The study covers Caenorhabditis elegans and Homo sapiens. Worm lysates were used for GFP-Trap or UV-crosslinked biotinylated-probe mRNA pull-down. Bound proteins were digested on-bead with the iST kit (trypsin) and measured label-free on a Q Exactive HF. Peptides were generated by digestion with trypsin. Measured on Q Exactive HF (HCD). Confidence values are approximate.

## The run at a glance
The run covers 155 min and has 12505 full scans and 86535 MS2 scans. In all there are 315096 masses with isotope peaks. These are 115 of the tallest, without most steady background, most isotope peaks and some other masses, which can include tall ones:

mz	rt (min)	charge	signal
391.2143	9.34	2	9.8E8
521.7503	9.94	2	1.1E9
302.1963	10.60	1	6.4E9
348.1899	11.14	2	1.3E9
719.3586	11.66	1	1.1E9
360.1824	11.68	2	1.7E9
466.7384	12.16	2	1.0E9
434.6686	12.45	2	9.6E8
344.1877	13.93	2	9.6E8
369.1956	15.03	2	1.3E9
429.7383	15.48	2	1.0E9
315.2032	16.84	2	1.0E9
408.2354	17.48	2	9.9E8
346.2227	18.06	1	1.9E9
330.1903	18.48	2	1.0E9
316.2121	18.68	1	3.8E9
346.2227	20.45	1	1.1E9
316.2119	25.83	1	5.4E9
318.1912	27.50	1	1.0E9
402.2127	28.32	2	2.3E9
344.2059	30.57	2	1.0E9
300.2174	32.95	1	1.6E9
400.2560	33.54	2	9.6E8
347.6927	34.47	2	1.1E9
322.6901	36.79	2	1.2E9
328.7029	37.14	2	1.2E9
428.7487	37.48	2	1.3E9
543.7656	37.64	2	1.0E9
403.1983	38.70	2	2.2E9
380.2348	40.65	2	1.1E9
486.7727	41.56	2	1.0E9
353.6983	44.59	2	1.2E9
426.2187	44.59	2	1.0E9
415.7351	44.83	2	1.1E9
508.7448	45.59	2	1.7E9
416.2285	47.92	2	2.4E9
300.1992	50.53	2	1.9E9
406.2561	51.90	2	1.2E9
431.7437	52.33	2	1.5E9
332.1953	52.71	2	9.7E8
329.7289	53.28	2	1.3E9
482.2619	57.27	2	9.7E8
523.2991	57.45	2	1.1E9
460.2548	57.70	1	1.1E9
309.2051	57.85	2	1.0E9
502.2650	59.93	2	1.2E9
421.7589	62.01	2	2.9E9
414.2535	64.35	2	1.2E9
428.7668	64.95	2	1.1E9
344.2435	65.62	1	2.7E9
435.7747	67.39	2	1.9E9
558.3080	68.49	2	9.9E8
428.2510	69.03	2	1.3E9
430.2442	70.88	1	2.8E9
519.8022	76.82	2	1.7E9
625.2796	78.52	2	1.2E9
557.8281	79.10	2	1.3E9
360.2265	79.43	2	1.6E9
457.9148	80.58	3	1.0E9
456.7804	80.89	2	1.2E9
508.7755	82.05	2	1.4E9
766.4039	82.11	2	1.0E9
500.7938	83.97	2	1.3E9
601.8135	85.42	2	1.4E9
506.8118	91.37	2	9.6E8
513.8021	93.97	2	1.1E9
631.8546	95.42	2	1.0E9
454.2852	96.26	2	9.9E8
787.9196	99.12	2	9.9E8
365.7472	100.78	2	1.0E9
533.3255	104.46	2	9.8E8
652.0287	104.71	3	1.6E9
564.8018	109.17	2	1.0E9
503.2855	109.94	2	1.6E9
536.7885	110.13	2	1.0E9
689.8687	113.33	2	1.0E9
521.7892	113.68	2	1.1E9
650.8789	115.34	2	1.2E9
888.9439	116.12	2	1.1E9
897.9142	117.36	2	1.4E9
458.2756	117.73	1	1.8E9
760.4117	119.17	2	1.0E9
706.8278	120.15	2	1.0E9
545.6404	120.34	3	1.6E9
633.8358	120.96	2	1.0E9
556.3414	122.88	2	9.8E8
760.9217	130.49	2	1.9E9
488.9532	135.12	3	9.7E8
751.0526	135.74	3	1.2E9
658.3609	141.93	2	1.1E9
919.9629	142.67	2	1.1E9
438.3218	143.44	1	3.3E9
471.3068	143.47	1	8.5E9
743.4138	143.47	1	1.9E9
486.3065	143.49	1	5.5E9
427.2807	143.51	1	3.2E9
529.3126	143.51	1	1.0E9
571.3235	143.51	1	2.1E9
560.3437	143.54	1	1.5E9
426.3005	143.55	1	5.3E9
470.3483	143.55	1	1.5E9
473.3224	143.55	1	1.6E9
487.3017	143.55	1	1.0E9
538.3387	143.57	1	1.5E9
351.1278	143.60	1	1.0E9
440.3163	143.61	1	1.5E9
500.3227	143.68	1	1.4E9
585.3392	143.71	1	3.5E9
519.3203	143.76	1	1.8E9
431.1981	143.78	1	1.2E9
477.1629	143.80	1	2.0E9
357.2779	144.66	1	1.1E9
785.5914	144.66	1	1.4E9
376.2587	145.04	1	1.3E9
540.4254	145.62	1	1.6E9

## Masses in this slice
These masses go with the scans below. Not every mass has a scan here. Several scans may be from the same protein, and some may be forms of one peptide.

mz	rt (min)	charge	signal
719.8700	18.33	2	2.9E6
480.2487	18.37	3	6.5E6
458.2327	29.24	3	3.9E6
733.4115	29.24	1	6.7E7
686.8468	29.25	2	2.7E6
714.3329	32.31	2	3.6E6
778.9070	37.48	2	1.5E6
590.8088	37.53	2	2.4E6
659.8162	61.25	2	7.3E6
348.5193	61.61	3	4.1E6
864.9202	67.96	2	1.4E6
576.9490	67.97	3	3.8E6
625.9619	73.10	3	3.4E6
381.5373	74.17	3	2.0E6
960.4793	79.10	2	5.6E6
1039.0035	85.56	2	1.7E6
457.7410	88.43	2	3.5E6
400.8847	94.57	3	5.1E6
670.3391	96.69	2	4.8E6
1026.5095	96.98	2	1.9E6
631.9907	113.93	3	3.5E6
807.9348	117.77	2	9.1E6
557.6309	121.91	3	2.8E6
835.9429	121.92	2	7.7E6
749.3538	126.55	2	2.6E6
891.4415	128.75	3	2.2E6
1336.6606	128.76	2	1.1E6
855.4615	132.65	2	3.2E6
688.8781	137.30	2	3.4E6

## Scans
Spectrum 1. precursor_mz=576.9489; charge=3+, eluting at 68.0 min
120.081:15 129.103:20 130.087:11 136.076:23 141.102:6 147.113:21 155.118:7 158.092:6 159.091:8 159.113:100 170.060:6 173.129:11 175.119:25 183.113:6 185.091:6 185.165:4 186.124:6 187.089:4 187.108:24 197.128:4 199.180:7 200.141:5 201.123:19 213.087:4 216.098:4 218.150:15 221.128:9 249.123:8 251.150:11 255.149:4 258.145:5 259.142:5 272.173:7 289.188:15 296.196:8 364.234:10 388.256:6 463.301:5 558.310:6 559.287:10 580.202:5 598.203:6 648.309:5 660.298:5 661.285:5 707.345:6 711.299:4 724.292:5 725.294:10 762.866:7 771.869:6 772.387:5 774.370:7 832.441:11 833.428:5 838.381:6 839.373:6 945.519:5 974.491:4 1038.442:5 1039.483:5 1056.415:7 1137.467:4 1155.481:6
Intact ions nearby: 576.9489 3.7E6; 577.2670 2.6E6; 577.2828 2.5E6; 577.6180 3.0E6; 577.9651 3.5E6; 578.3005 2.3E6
Peak labels: {"147.11": "y1 +K", "218.15": "y2 +A", "289.19": "y3 +A", "388.26": "y4 +V", "832.44": "y8", "945.52": "y9 +L", "707.35": "y13++", "771.87": "y14++ +E", "187.11": "b2 +SV", "129.10": "y1-H2O", "130.09": "y1-NH3", "200.14": "y2-H2O", "201.12": "y2-NH3", "648.31": "y12-NH3++", "762.87": "y14-H2O++", "159.11": "a2", "251.15": "int. HL"}
Peptide call: SVETDDHLSEEVVAAK, 0.99

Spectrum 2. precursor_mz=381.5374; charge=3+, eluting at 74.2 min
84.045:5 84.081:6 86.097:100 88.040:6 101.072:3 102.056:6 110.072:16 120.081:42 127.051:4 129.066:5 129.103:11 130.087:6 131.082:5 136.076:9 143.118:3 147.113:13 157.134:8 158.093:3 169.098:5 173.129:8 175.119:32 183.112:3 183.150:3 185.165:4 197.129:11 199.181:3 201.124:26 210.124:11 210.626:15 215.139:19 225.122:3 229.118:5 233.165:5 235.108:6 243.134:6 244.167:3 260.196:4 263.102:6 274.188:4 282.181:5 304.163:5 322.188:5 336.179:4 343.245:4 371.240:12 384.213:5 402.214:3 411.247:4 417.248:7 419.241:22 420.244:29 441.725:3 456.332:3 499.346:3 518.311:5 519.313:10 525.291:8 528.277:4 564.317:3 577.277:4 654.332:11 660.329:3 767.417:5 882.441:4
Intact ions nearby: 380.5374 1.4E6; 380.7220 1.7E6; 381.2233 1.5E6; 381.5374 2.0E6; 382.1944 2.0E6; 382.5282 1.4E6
Peak labels: {"175.12": "y1 +R", "274.19": "y2 +V", "411.25": "y3 +H", "525.29": "y4 +N", "654.33": "y5 +E", "767.42": "y6 +L", "384.21": "y6++", "882.44": "y7 +D", "441.73": "y7++", "158.09": "y1-NH3", "233.17": "a2", "201.12": "int. DL-CO", "215.14": "int. LE-CO", "225.12": "int. LE-H2O", "229.12": "int. DL", "235.11": "int. FD-CO", "243.13": "int. LE", "263.10": "int. FD", "84.05": "imm(E-H2O)", "86.10": "imm(L/I)", "88.04": "imm(D)", "102.06": "imm(E)", "110.07": "imm(H)", "120.08": "imm(F)"}
Peptide call: IFDLENHVR, 0.99

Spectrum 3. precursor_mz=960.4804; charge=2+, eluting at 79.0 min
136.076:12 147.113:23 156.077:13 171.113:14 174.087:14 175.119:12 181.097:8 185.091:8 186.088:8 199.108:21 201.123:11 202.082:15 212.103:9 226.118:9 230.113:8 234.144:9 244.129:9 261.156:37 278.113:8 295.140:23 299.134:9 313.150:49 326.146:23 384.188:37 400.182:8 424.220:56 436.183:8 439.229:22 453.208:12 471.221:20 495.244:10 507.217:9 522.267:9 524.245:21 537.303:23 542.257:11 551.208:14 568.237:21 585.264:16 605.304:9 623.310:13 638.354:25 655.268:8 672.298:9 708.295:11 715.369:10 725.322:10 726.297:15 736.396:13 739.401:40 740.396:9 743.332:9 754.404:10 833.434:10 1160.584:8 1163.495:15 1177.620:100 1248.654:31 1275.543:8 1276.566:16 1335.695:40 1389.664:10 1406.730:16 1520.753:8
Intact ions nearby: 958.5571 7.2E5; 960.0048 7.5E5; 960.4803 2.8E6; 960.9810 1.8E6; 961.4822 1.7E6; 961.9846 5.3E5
Peak labels: nothing assigned
Peptide call: no peptide assigned

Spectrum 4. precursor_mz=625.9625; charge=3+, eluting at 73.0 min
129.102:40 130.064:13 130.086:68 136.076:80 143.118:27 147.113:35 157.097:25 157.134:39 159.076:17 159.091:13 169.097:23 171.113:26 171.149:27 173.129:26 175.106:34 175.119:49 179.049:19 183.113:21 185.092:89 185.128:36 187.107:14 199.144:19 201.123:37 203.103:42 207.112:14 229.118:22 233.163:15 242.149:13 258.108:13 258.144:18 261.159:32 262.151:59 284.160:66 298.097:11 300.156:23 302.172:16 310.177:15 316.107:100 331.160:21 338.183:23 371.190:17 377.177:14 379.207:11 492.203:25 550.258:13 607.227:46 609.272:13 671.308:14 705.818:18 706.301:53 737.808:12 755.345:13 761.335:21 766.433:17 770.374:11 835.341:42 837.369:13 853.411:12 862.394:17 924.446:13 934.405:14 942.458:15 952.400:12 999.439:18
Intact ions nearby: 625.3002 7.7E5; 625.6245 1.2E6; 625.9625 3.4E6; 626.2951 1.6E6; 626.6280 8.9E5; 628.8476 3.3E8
Peak labels: {"175.12": "y1 +R", "262.15": "y2 +S", "377.18": "y3 +D", "492.20": "y4 +D", "607.23": "y5 +D", "706.30": "y6 +V", "835.34": "y7 +E", "934.41": "y8 +V", "242.15": "b2 +LQ", "379.21": "b3 +H", "671.31": "b5 +YE", "770.37": "b6 +V", "942.46": "b8 +TA", "853.41": "b7-H2O", "924.45": "b8-H2O", "300.16": "int. AVE", "136.08": "imm(Y)"}
Peptide call: LQHYEVTAVEVDDDSR, 0.99

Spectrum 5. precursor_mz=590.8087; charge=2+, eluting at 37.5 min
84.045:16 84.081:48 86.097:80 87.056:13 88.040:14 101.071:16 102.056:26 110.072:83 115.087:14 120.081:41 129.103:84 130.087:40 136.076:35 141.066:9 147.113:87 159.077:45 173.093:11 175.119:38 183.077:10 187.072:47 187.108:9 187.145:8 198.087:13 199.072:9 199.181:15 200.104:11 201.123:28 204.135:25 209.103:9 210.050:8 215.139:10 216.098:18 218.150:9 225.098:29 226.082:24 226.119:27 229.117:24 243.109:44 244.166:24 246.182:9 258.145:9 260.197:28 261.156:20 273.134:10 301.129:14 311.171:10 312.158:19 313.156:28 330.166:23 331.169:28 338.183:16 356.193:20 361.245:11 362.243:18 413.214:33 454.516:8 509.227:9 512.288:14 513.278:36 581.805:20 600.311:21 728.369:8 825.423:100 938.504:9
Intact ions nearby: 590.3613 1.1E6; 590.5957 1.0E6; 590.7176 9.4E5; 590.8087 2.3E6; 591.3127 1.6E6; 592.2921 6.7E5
Peak labels: {"175.12": "y1 +R", "513.28": "y5", "600.31": "y6 +S", "728.37": "y7 +Q", "825.42": "y8 +P", "413.21": "y8++", "938.50": "y9 +L", "243.11": "b2 +QN", "356.19": "b3 +L", "225.10": "b2-H2O", "226.08": "b2-NH3", "338.18": "b3-H2O", "101.07": "a1", "581.81": "precursor-H2O++", "84.05": "imm(Q-NH3)", "86.10": "imm(L/I)", "87.06": "imm(N)"}
Peptide call: QNLPQSPPGSR, 0.99

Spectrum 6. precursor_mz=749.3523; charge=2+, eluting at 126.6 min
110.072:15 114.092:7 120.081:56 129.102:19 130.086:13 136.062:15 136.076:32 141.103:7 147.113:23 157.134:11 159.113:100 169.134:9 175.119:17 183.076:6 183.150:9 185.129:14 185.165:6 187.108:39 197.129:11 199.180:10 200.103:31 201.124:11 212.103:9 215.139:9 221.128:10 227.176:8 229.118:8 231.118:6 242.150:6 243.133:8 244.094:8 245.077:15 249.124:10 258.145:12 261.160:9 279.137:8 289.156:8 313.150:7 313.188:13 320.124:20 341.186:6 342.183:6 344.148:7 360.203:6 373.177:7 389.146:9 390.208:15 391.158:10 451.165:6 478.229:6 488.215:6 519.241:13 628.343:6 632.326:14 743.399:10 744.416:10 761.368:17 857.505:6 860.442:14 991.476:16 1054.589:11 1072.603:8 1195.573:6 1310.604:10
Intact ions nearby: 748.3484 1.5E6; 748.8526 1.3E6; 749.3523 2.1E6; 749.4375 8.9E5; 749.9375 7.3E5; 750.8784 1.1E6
Peak labels: {"147.11": "y1 +K", "519.24": "y4 +ENE", "632.33": "y5 +L", "761.37": "y6 +E", "860.44": "y7 +V", "991.48": "y8 +M", "1195.57": "y10 +GF", "1310.60": "y11 +D", "187.11": "b2 +SV", "129.10": "y1-H2O", "130.09": "y1-NH3", "258.15": "y2-H2O", "488.22": "b5-H2O", "159.11": "a2", "201.12": "int. VE-CO", "215.14": "int. EL-CO", "229.12": "int. VE", "231.12": "int. MV", "243.13": "int. EL", "244.09": "int. EN", "320.12": "int. DGF", "451.17": "int. DGFM", "120.08": "imm(F)"}
Peptide call: SVDGFMVELENEK selected as M+1, 0.99

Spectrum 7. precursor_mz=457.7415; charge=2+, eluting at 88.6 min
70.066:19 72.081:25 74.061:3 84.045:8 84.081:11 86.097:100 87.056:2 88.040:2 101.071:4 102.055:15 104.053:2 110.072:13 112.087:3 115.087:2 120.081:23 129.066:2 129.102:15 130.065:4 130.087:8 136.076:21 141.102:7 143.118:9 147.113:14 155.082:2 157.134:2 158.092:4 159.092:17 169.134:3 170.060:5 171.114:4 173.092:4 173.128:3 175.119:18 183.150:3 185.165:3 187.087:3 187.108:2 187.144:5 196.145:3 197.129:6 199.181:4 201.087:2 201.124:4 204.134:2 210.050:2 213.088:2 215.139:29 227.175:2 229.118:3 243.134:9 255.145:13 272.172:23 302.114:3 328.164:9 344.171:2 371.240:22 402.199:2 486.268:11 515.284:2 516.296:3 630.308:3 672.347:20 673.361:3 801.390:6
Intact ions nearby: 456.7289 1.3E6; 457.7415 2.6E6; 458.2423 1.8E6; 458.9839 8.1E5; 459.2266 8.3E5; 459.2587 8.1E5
Peak labels: {"175.12": "y1 +R", "272.17": "y2 +P", "371.24": "y3 +V", "486.27": "y4 +D", "672.35": "y5 +W", "801.39": "y6 +E", "243.13": "b2 +LE", "158.09": "y1-NH3", "255.15": "y2-NH3", "328.16": "y5-NH3++", "215.14": "a2", "169.13": "int. VP-CO", "197.13": "int. VP", "302.11": "int. WD", "70.07": "imm(P)", "72.08": "imm(V)", "84.05": "imm(E-H2O)", "86.10": "imm(L/I)", "88.04": "imm(D)", "102.06": "imm(E)", "112.09": "imm(R-NH3)", "159.09": "imm(W)"}
Peptide call: LEWDVPR, 0.99

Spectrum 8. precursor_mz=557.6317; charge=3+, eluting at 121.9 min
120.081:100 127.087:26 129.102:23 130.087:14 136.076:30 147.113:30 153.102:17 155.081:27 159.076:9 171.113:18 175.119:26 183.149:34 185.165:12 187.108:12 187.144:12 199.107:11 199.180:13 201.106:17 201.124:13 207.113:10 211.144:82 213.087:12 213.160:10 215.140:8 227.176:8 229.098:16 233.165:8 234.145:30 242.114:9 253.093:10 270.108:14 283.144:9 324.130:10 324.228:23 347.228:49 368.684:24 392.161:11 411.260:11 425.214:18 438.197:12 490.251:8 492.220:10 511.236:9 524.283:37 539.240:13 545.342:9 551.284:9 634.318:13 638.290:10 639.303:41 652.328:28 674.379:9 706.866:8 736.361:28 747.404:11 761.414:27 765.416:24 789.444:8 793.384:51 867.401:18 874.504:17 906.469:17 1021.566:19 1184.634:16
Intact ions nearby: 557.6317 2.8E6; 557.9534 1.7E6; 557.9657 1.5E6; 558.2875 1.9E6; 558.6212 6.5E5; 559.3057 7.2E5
Peak labels: {"175.12": "y1 +R", "425.21": "y3 +SY", "524.28": "y4 +V", "639.30": "y5 +D", "736.36": "y6 +P", "368.68": "y6++", "793.38": "y7 +G", "906.47": "y8 +I", "199.11": "b2 +TP", "539.24": "b6", "652.33": "b7 +L", "765.42": "b8 +I", "634.32": "b7-H2O", "747.40": "b8-H2O", "171.11": "a2", "270.11": "int. GPD", "438.20": "int. PPGGE", "551.28": "int. PPGGEL", "136.08": "imm(Y)"}
Peptide call: TPPGGELIIGPDVSYR, 0.99
Further peaks fit a co-eluting peptide: ASTPMYFLSEEIRK, 3+, precursor 557.95. Ions: y1 147.11, b2 159.08, y4 545.34, y5 674.38, y6 761.41, y7 874.50, y8 1021.57, y9 1184.63

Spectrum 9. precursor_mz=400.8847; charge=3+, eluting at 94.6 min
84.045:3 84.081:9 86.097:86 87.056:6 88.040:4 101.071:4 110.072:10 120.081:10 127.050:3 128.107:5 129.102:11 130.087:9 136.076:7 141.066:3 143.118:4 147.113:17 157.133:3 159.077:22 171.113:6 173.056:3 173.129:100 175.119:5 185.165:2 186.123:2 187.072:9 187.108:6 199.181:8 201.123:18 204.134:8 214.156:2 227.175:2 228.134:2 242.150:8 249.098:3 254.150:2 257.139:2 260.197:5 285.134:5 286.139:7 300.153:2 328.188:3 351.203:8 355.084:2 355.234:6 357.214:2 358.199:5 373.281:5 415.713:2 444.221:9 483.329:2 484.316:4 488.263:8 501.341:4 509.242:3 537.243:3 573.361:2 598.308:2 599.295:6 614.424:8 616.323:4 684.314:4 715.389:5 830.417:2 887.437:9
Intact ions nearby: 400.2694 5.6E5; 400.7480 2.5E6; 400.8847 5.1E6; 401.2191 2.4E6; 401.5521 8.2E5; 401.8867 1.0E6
Peak labels: {"147.11": "y1 +K", "204.13": "y2 +G", "351.20": "y3 +F", "488.26": "y4 +H", "616.32": "y5 +Q", "715.39": "y6 +V", "358.20": "y6++", "830.42": "y7 +D", "415.71": "y7++", "887.44": "y8 +G", "444.22": "y8++", "201.12": "b2 +SL", "129.10": "y1-H2O", "130.09": "y1-NH3", "186.12": "y2-H2O", "187.11": "y2-NH3", "599.30": "y5-NH3", "300.15": "y5-NH3++", "173.13": "a2", "143.12": "int. LG-CO", "171.11": "int. LG", "173.06": "int. GD", "199.18": "int. LL-CO", "227.18": "int. LL", "228.13": "int. VQ", "257.14": "int. HF-CO", "285.13": "int. HF", "286.14": "int. LGD", "84.05": "imm(Q-NH3)", "84.08": "imm(K-NH3)", "86.10": "imm(L/I)", "88.04": "imm(D)", "101.07": "imm(Q)", "110.07": "imm(H)", "120.08": "imm(F)"}
Peptide call: SLLGDVQHFGK, 0.99

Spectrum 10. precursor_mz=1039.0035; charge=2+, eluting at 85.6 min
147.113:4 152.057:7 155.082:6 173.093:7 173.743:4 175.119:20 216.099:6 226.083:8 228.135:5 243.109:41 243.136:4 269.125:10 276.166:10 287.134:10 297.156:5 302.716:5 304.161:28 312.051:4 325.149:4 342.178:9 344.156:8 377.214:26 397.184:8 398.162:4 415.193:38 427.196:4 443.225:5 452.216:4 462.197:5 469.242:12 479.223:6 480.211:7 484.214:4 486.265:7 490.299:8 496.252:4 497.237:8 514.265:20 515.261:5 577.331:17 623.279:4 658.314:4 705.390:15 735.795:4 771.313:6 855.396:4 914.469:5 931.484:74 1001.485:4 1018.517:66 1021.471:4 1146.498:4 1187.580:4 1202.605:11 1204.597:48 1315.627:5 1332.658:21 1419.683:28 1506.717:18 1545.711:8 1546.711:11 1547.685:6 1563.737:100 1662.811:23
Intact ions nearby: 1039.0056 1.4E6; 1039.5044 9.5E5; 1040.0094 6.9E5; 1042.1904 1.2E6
Peak labels: {"175.12": "y1 +R", "276.17": "y2 +T", "377.21": "y3 +T", "490.30": "y4 +I", "577.33": "y5 +S", "705.39": "y6 +Q", "931.48": "y8 +PE", "1018.52": "y9 +S", "1204.60": "y10 +W", "1332.66": "y11 +Q", "1419.68": "y12 +S", "1506.72": "y13 +S", "1563.74": "y14 +G", "1662.81": "y15 +V", "173.09": "b2 +AT", "287.13": "b3 +N", "415.19": "b4 +Q", "514.27": "b5 +V", "658.31": "b7 +GS", "1001.49": "y9-NH3", "1187.58": "y10-NH3", "1315.63": "y11-NH3", "1546.71": "y14-NH3", "155.08": "b2-H2O", "269.13": "b3-H2O", "397.18": "b4-H2O", "398.16": "b4-NH3", "496.25": "b5-H2O", "497.24": "b5-NH3", "855.40": "b9-H2O", "486.27": "a5", "216.10": "int. TN", "228.14": "int. QV", "243.11": "int. NQ", "342.18": "int. NQV", "344.16": "int. TNQ", "443.23": "int. TNQV"}
Peptide call: ATNQVGSSQWSPEQSITTR, 0.99

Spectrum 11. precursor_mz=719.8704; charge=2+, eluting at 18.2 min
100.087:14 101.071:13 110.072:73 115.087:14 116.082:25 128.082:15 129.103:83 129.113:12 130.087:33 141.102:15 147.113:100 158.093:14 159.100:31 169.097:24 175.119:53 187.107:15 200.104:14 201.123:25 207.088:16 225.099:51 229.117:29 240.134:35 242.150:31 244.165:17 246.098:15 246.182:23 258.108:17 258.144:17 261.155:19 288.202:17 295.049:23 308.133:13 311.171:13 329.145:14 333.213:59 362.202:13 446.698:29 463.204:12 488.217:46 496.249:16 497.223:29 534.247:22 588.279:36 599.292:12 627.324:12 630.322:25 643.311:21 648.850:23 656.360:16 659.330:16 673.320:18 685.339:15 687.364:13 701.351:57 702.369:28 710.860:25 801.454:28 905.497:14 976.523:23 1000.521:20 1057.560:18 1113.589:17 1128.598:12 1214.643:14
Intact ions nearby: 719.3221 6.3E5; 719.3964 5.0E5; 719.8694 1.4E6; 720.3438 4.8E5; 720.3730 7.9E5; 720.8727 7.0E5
Peak labels: {"147.11": "y1 +K", "246.18": "y2 +V", "333.21": "y3 +S", "905.50": "y8", "976.52": "y9 +A", "1113.59": "y10 +H", "1214.64": "y11 +T", "225.10": "b2 +HS", "463.20": "b4 +TH", "534.25": "b5 +A", "446.70": "b8++ +TEQ", "497.22": "b9++ +T", "129.10": "y1-H2O", "130.09": "y1-NH3", "207.09": "b2-H2O", "308.13": "b3-H2O", "488.22": "b9-H2O++", "588.28": "b11-H2O++", "710.86": "precursor-H2O++", "101.07": "imm(Q)", "110.07": "imm(H)"}
Peptide call: HSTHATEQTISVK, 0.99

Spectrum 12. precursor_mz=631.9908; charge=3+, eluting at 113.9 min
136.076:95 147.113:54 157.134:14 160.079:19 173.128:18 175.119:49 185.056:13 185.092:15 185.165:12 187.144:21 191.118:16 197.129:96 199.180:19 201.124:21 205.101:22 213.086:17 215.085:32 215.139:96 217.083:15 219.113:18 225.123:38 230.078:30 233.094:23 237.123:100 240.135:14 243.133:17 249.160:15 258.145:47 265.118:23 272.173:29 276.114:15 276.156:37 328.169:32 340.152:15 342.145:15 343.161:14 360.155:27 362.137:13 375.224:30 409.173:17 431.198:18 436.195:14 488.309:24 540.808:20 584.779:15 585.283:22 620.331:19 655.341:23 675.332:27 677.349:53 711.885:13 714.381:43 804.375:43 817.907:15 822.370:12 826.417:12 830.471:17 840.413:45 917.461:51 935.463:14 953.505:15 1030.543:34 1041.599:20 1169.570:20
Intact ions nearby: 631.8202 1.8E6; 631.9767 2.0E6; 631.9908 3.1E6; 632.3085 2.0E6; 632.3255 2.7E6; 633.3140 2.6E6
Peak labels: {"147.11": "y1 +K", "276.16": "y2 +E", "375.22": "y3 +V", "488.31": "y4 +L", "830.47": "y7 +DQV", "540.81": "y9++ +HL", "655.34": "y11++ +ND", "711.89": "y12++ +I", "826.42": "y14++ +DN", "243.13": "b2 +EL", "585.28": "b5 +DNI", "258.15": "y2-H2O", "817.91": "y14-NH3++", "225.12": "b2-H2O", "340.15": "b3-H2O", "215.14": "a2", "343.16": "int. LDN"}
Peptide call: ELDNINDHLDQVLVEK, 0.99

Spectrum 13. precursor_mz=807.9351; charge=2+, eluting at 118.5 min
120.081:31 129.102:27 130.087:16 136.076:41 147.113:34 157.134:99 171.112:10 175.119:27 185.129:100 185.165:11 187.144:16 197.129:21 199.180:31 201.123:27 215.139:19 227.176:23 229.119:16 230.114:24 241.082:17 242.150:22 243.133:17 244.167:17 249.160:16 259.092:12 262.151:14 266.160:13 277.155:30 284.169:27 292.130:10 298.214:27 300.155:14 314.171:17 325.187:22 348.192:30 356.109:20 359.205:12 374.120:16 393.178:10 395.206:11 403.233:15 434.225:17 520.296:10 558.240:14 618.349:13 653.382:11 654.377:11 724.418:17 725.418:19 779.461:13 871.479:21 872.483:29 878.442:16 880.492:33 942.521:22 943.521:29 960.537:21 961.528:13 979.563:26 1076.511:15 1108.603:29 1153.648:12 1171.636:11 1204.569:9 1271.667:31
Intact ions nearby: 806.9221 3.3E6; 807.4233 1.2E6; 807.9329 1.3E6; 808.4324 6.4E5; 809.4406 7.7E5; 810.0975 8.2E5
Peak labels: {"175.12": "y1 +R", "262.15": "y2 +S", "880.49": "y7", "979.56": "y8 +V", "1108.60": "y9 +E", "1271.67": "y10 +Y", "215.14": "b2 +IT", "197.13": "b2-H2O", "325.19": "b3-H2O", "187.14": "a2", "393.18": "int. TQY", "136.08": "imm(Y)"}
Peptide call: ITQYEVTYQLISR selected as M+1, 0.99

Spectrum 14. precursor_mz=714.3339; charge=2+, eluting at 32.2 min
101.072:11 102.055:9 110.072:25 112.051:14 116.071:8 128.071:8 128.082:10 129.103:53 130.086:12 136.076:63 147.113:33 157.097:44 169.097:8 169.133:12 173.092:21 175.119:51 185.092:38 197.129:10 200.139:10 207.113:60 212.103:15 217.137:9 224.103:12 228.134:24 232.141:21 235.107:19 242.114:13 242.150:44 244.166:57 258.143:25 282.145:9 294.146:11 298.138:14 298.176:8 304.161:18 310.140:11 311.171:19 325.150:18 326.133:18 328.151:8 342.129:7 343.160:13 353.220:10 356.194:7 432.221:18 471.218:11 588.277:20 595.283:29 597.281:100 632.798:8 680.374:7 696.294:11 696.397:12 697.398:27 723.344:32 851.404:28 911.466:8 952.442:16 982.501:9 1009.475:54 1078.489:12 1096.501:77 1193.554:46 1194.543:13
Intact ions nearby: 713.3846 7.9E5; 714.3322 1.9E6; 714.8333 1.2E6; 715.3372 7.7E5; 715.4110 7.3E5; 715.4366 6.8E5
Peak labels: {"175.12": "y1 +R", "304.16": "y2 +E", "432.22": "y3 +Q", "595.28": "y4 +Y", "723.34": "y5 +Q", "851.40": "y6 +Q", "952.44": "y7 +T", "1009.48": "y8 +G", "1096.50": "y9 +S", "1193.55": "y10 +P", "597.28": "y10++", "632.80": "y11++ +A", "235.11": "b2 +YA", "1078.49": "y9-H2O", "588.28": "y10-H2O++", "207.11": "a2", "157.10": "int. PS-CO", "169.10": "int. AP", "185.09": "int. PS", "224.10": "int. PSG-H2O", "242.11": "int. PSG", "343.16": "int. PSGT", "471.22": "int. PSGTQ", "101.07": "imm(Q)", "102.06": "imm(E)", "136.08": "imm(Y)"}
Peptide call: YAPSGTQQYQER, 0.99

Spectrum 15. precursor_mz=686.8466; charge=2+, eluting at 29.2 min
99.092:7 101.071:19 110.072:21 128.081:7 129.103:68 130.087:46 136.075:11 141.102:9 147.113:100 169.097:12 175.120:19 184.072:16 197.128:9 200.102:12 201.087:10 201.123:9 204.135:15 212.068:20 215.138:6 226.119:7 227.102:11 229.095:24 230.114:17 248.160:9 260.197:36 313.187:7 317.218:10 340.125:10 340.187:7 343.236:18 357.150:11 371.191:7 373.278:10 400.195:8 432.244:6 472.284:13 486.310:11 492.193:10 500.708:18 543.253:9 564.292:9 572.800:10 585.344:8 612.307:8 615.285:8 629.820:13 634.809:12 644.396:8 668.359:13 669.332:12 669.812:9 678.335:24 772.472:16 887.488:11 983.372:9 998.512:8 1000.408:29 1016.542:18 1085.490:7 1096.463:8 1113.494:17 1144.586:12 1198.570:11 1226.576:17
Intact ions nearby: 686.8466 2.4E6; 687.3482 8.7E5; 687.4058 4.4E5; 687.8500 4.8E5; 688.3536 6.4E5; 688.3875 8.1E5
Peak labels: {"147.11": "y1 +K", "260.20": "y2 +L", "373.28": "y3 +I", "644.40": "y5 +RD", "772.47": "y6 +Q", "887.49": "y7 +D", "1016.54": "y8 +E", "1144.59": "y9 +Q", "572.80": "y9++", "629.82": "y10++ +N", "229.10": "b2 +NN", "357.15": "b3 +Q", "1000.41": "b8", "500.71": "b8++", "1113.49": "b9 +I", "1226.58": "b10 +L", "129.10": "y1-H2O", "130.09": "y1-NH3", "998.51": "y8-H2O", "564.29": "y9-NH3++", "212.07": "b2-NH3", "340.13": "b3-NH3", "983.37": "b8-NH3", "492.19": "b8-NH3++", "1096.46": "b9-NH3", "1085.49": "a9", "678.34": "precursor-NH3++", "400.20": "int. DQR", "101.07": "imm(Q)"}
Peptide call: NNQEDQRDILK, 0.99

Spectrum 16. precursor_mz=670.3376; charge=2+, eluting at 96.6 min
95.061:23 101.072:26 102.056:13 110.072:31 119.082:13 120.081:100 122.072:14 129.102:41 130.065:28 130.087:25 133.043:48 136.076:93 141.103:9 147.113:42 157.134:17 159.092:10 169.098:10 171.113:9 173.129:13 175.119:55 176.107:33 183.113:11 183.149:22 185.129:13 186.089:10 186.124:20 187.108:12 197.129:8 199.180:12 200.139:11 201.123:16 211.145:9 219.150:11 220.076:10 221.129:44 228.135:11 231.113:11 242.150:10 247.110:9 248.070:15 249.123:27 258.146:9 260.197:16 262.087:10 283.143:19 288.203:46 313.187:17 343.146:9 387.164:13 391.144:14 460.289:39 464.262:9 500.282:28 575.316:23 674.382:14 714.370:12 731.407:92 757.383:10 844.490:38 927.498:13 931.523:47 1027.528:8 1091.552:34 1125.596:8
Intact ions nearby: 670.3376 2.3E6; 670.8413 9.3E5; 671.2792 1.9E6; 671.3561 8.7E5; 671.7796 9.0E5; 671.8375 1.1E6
Peak labels: {"175.12": "y1 +R", "288.20": "y2 +I", "460.29": "y4 +TA", "575.32": "y5 +D", "674.38": "y6 +V", "731.41": "y7 +G", "844.49": "y8 +L", "931.52": "y9 +S", "1091.55": "y10 +C[Carbamidomethyl]", "249.12": "b2 +FT", "231.11": "b2-H2O", "391.14": "b3-H2O", "221.13": "a2", "157.13": "int. AI-CO", "171.11": "int. LG", "173.13": "int. SL-CO", "183.11": "int. SL-H2O", "185.13": "int. AI", "201.12": "int. SL", "220.08": "int. C[Carbamidomethyl]S-CO", "248.07": "int. C[Carbamidomethyl]S", "258.15": "int. SLG", "262.09": "int. TC[Carbamidomethyl]", "120.08": "imm(F)", "133.04": "imm(C(cam))"}
Peptide call: FTC[Carbamidomethyl]SLGVDTAIR, 0.99

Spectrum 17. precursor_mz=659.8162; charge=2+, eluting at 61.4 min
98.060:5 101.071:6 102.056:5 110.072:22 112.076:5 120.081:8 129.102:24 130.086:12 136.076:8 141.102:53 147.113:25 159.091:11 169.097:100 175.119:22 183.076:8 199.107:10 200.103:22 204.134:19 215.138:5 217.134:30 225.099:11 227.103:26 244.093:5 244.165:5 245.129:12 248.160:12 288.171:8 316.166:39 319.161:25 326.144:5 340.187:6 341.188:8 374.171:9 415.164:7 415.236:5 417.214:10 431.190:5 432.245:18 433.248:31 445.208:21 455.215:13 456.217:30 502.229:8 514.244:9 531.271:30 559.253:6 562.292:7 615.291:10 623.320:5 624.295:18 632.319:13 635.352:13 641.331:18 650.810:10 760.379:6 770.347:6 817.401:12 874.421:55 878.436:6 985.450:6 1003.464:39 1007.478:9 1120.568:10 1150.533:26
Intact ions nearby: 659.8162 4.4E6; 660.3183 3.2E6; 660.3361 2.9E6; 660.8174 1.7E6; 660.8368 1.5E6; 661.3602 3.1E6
Peak labels: nothing assigned
Peptide call: none found

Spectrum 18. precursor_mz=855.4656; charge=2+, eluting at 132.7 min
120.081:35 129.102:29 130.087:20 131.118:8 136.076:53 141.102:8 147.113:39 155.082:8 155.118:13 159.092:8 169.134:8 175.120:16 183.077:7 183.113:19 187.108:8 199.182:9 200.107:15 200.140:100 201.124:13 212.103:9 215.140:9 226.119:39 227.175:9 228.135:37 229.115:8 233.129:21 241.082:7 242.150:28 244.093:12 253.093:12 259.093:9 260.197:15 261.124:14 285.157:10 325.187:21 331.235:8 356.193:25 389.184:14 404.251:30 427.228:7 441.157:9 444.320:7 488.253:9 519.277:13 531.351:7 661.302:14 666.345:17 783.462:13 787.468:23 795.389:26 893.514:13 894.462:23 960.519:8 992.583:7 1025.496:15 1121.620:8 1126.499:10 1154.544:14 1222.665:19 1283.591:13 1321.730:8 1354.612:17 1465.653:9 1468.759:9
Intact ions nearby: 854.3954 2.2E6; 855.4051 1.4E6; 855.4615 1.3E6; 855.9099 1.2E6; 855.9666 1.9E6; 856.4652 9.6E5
Peak labels: {"147.11": "y1 +K", "260.20": "y2 +I", "331.24": "y3 +A", "444.32": "y4 +L", "531.35": "y5 +S", "893.51": "y8 +AQY", "992.58": "y9 +V", "1121.62": "y10 +E", "1222.67": "y11 +T", "1321.73": "y12 +V", "261.12": "b2 +YP", "389.18": "b3 +Q", "488.25": "b4 +V", "129.10": "y1-H2O", "130.09": "y1-NH3", "233.13": "a2", "325.19": "int. PQV", "136.08": "imm(Y)"}
Peptide call: YPQVTEVAQYSLAIK, 0.90
Further peaks fit a co-eluting peptide: NIQAEEMVEFDSGIK, 2+, precursor 855.41. Ions: b2 228.14, b3 356.19, y4 404.25, b4 427.23, y5 519.28, y6 666.35, y7 795.39, y8 894.46, y9 1025.50, y10 1154.54, y11 1283.59

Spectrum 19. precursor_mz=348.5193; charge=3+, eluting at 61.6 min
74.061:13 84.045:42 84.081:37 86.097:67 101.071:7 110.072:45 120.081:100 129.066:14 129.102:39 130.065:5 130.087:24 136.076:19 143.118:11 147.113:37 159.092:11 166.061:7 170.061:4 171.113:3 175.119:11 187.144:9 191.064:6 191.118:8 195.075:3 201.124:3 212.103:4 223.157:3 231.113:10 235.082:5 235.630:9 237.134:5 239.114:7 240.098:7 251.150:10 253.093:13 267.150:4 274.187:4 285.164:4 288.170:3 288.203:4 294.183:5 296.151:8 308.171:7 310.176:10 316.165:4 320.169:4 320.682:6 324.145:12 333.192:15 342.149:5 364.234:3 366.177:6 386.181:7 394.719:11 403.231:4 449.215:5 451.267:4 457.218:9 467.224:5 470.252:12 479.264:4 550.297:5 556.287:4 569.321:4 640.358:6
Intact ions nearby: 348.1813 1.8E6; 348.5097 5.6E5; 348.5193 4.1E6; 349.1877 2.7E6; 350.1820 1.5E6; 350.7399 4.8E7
Peak labels: {"147.11": "y1 +K", "74.06": "y1++", "333.19": "y2 +W", "470.25": "y3 +H", "235.63": "y3++", "569.32": "y4 +V", "285.16": "y4++", "640.36": "y5 +A", "320.68": "y5++", "129.10": "y1-H2O", "130.09": "y1-NH3", "316.17": "y2-NH3", "239.11": "b2-H2O", "240.10": "b2-NH3", "386.18": "b3-H2O", "457.22": "b4-H2O", "556.29": "b5-H2O", "101.07": "a1", "143.12": "int. AV-CO", "171.11": "int. AV", "237.13": "int. VH", "296.15": "int. HW-CO", "308.17": "int. AVH", "324.15": "int. HW", "84.05": "imm(Q-NH3)", "84.08": "imm(K-NH3)", "110.07": "imm(H)", "120.08": "imm(F)", "159.09": "imm(W)"}
Peptide call: QQFAVHWK, 0.99

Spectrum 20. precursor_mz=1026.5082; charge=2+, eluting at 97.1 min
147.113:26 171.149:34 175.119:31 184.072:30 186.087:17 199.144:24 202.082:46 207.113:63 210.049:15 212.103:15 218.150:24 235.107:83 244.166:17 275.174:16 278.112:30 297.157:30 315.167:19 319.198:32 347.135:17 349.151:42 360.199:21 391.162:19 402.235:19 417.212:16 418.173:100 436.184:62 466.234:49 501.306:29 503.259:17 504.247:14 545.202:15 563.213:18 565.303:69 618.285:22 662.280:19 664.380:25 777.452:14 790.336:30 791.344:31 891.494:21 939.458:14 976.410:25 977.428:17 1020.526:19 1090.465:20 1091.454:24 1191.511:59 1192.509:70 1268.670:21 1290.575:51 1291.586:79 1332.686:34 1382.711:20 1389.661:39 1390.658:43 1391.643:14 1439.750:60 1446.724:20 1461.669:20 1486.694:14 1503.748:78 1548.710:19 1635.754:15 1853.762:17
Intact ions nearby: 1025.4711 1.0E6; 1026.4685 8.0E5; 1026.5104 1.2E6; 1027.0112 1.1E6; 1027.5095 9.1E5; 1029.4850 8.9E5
Peak labels: {"147.11": "y1 +K", "218.15": "y2 +A", "319.20": "y3 +T", "466.23": "y4 +M[Oxidation]", "565.30": "y5 +V", "777.45": "y7 +LV", "891.49": "y8 +N", "1332.69": "y12", "1446.72": "y14 +GG", "1503.75": "y15 +G", "235.11": "b2 +AY", "349.15": "b3 +N", "436.18": "b4 +S", "402.24": "y4-CH4SO", "501.31": "y5-CH4SO", "1439.75": "y15-CH4SO", "418.17": "b4-H2O", "207.11": "a2", "212.10": "int. GGP", "297.16": "int. NSI-H2O", "315.17": "int. NSI"}
Peptide call: AYNSIGGGPNTENLVVM[Oxidation]TAK, 0.99

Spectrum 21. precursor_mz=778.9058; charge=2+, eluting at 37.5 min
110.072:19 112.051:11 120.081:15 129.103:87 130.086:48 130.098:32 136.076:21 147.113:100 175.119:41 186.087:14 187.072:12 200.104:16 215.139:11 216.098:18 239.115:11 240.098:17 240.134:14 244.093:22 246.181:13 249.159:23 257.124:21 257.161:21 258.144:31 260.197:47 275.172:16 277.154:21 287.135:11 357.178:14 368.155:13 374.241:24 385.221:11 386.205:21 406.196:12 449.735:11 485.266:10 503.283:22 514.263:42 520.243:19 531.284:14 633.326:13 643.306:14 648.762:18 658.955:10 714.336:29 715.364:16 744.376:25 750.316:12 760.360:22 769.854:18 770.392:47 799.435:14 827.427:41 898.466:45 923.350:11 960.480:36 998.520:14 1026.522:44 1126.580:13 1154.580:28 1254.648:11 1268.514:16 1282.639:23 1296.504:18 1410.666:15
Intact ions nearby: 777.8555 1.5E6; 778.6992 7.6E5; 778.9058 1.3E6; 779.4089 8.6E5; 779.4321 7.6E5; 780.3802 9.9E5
Peak labels: {"147.11": "y1 +K", "275.17": "y2 +Q", "531.28": "y4 +QQ", "514.26": "b4", "643.31": "b5 +E", "714.34": "b6 +A", "827.43": "b7 +L", "898.47": "b8 +A", "449.74": "b8++", "1026.52": "b9 +Q", "1154.58": "b10 +Q", "1282.64": "b11 +Q", "129.10": "y1-H2O", "130.09": "y1-NH3", "257.16": "y2-H2O", "258.14": "y2-NH3", "385.22": "y3-H2O", "386.21": "y3-NH3", "799.44": "a7", "998.52": "a9", "1126.58": "a10", "1254.65": "a11", "770.39": "precursor-NH3++"}
Peptide call: RLEDEALAQQQQK, 0.99

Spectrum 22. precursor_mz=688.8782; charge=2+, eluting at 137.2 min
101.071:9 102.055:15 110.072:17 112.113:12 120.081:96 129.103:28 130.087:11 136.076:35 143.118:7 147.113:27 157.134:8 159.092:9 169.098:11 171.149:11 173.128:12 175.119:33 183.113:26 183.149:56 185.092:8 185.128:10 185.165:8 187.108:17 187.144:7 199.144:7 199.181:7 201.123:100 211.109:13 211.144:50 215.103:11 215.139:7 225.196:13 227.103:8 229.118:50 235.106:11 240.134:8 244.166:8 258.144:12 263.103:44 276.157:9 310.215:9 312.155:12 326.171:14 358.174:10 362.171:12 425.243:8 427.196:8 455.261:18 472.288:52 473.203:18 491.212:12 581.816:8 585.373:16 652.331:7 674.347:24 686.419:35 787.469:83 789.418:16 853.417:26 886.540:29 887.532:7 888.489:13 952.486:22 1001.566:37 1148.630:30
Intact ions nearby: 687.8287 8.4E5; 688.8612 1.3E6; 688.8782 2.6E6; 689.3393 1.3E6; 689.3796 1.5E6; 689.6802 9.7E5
Peak labels: {"175.12": "y1 +R", "472.29": "y4 +PSI", "585.37": "y5 +L", "686.42": "y6 +T", "787.47": "y7 +T", "886.54": "y8 +V", "1001.57": "y9 +D", "1148.63": "y10 +F", "229.12": "b2 +EV", "491.21": "b4 +FD", "455.26": "y4-NH3", "211.11": "b2-H2O", "358.17": "b3-H2O", "473.20": "b4-H2O", "102.06": "a1", "201.12": "a2", "183.15": "int. LP-CO", "185.09": "int. PS", "187.11": "int. DV-CO", "187.14": "int. TL-CO", "211.14": "int. LP", "215.10": "int. DV", "215.14": "int. TL", "235.11": "int. FD-CO", "263.10": "int. FD", "362.17": "int. VFD", "120.08": "imm(F)"}
Peptide call: EVFDVTTLPSIR, 0.99

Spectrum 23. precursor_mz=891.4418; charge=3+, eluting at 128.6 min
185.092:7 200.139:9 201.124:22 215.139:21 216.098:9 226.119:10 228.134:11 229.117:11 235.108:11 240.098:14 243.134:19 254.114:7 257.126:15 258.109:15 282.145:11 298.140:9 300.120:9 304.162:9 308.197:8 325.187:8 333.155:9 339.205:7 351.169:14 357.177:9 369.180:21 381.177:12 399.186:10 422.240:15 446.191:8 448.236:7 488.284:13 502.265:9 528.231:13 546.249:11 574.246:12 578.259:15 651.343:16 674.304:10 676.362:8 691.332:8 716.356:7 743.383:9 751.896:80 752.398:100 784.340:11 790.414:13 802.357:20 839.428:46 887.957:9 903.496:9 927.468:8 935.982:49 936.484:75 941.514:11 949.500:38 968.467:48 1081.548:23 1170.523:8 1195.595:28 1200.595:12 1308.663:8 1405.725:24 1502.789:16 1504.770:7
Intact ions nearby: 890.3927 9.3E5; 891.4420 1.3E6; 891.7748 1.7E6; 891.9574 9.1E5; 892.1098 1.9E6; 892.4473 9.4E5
Peak labels: {"304.16": "y2 +ER", "488.28": "y4 +AL", "651.34": "y5 +Y", "752.40": "y6 +T", "839.43": "y7 +S", "968.47": "y8 +E", "1081.55": "y9 +L", "1195.60": "y10 +N", "1308.66": "y11 +L", "1405.73": "y12 +P", "1502.79": "y13 +P", "751.90": "y13++", "935.98": "y17++", "229.12": "b2 +EV", "546.25": "b5 +STE", "674.30": "b6 +Q", "802.36": "b7 +Q", "1170.52": "b11", "743.38": "y13-NH3++", "927.47": "y17-NH3++", "298.14": "b3-H2O", "399.19": "b4-H2O", "528.23": "b5-H2O", "784.34": "b7-H2O", "201.12": "a2", "185.09": "int. PS", "200.14": "int. LN-CO", "215.14": "int. LE-CO", "226.12": "int. QP", "228.13": "int. LN", "235.11": "int. YA", "240.10": "int. EQ-H2O", "243.13": "int. LE", "257.13": "int. QQ", "258.11": "int. EQ", "282.15": "int. PPS", "308.20": "int. PPL", "325.19": "int. PLN", "357.18": "int. NLE", "422.24": "int. PPLN", "446.19": "int. STEQ", "936.48": "y17++ iso1"}
Peptide call: EVSTEQQPPSSPPLNLESTYALER, 0.99

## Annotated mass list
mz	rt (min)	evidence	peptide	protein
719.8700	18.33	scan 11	HSTHATEQTISVK	Protein F37C4.5 (H2KZM0)
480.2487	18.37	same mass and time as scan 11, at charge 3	HSTHATEQTISVK	Protein F37C4.5 (H2KZM0)
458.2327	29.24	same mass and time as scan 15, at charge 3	NNQEDQRDILK	Protein F37C4.5 (H2KZM0)
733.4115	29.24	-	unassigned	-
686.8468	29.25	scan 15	NNQEDQRDILK	Protein F37C4.5 (H2KZM0)
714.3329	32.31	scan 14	YAPSGTQQYQER	let-805
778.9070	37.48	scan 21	RLEDEALAQQQQK	mrck-1
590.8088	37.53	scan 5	QNLPQSPPGSR	let-805
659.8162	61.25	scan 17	unassigned	-
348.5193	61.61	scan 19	QQFAVHWK	let-805
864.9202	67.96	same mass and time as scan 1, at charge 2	SVETDDHLSEEVVAAK	mrck-1
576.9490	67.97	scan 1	SVETDDHLSEEVVAAK	mrck-1
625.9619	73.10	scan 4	LQHYEVTAVEVDDDSR	let-805
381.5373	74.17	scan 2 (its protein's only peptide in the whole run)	IFDLENHVR	C30G4.4 (rests on one peptide)
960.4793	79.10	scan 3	unassigned	-
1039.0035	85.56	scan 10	ATNQVGSSQWSPEQSITTR	let-805
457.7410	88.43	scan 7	LEWDVPR	let-805
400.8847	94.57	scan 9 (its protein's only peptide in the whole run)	SLLGDVQHFGK	gad-3 (rests on one peptide)
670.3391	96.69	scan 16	FTC[Carbamidomethyl]SLGVDTAIR	Protein F37C4.5 (H2KZM0)
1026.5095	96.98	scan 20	AYNSIGGGPNTENLVVM[Oxidation]TAK	let-805
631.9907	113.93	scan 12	ELDNINDHLDQVLVEK	mrck-1
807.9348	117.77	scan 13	ITQYEVTYQLISR selected as M+1	let-805
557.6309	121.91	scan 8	TPPGGELIIGPDVSYR	let-805
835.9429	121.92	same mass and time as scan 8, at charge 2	TPPGGELIIGPDVSYR	let-805
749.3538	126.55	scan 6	SVDGFMVELENEK selected as M+1	mrck-1
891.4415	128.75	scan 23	EVSTEQQPPSSPPLNLESTYALER	let-805
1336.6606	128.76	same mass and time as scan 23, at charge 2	EVSTEQQPPSSPPLNLESTYALER	let-805
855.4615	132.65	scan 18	YPQVTEVAQYSLAIK	let-805
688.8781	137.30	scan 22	EVFDVTTLPSIR	mrck-1

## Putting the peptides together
- Scans 1, 6, 12, 21 and 22: 5 peptides of Serine/threonine-protein kinase mrck-1 (mrck-1, O01583). These scans cover residues 449-461, 508-520, 553-568, 641-656 and 1171-1182 of its 1592 residues.
- Scans 4, 5, 7, 8, 10, 13, 14, 18, 19, 20 and 23: 11 peptides of Fibronectin type-III domain-containing protein (let-805, Q9UB28). These scans cover residues 146-160, 264-279, 346-353, 455-461, 1094-1109, 1328-1340, 1537-1548, 1564-1574, 1888-1906, 2007-2030 and 2093-2112 of its 4450 residues.
- Scans 11, 15 and 16: 3 peptides of Protein F37C4.5 (CELE_ZK1055.6, H2KZM0). These scans cover residues 100-110, 426-437 and 456-468 of its 564 residues.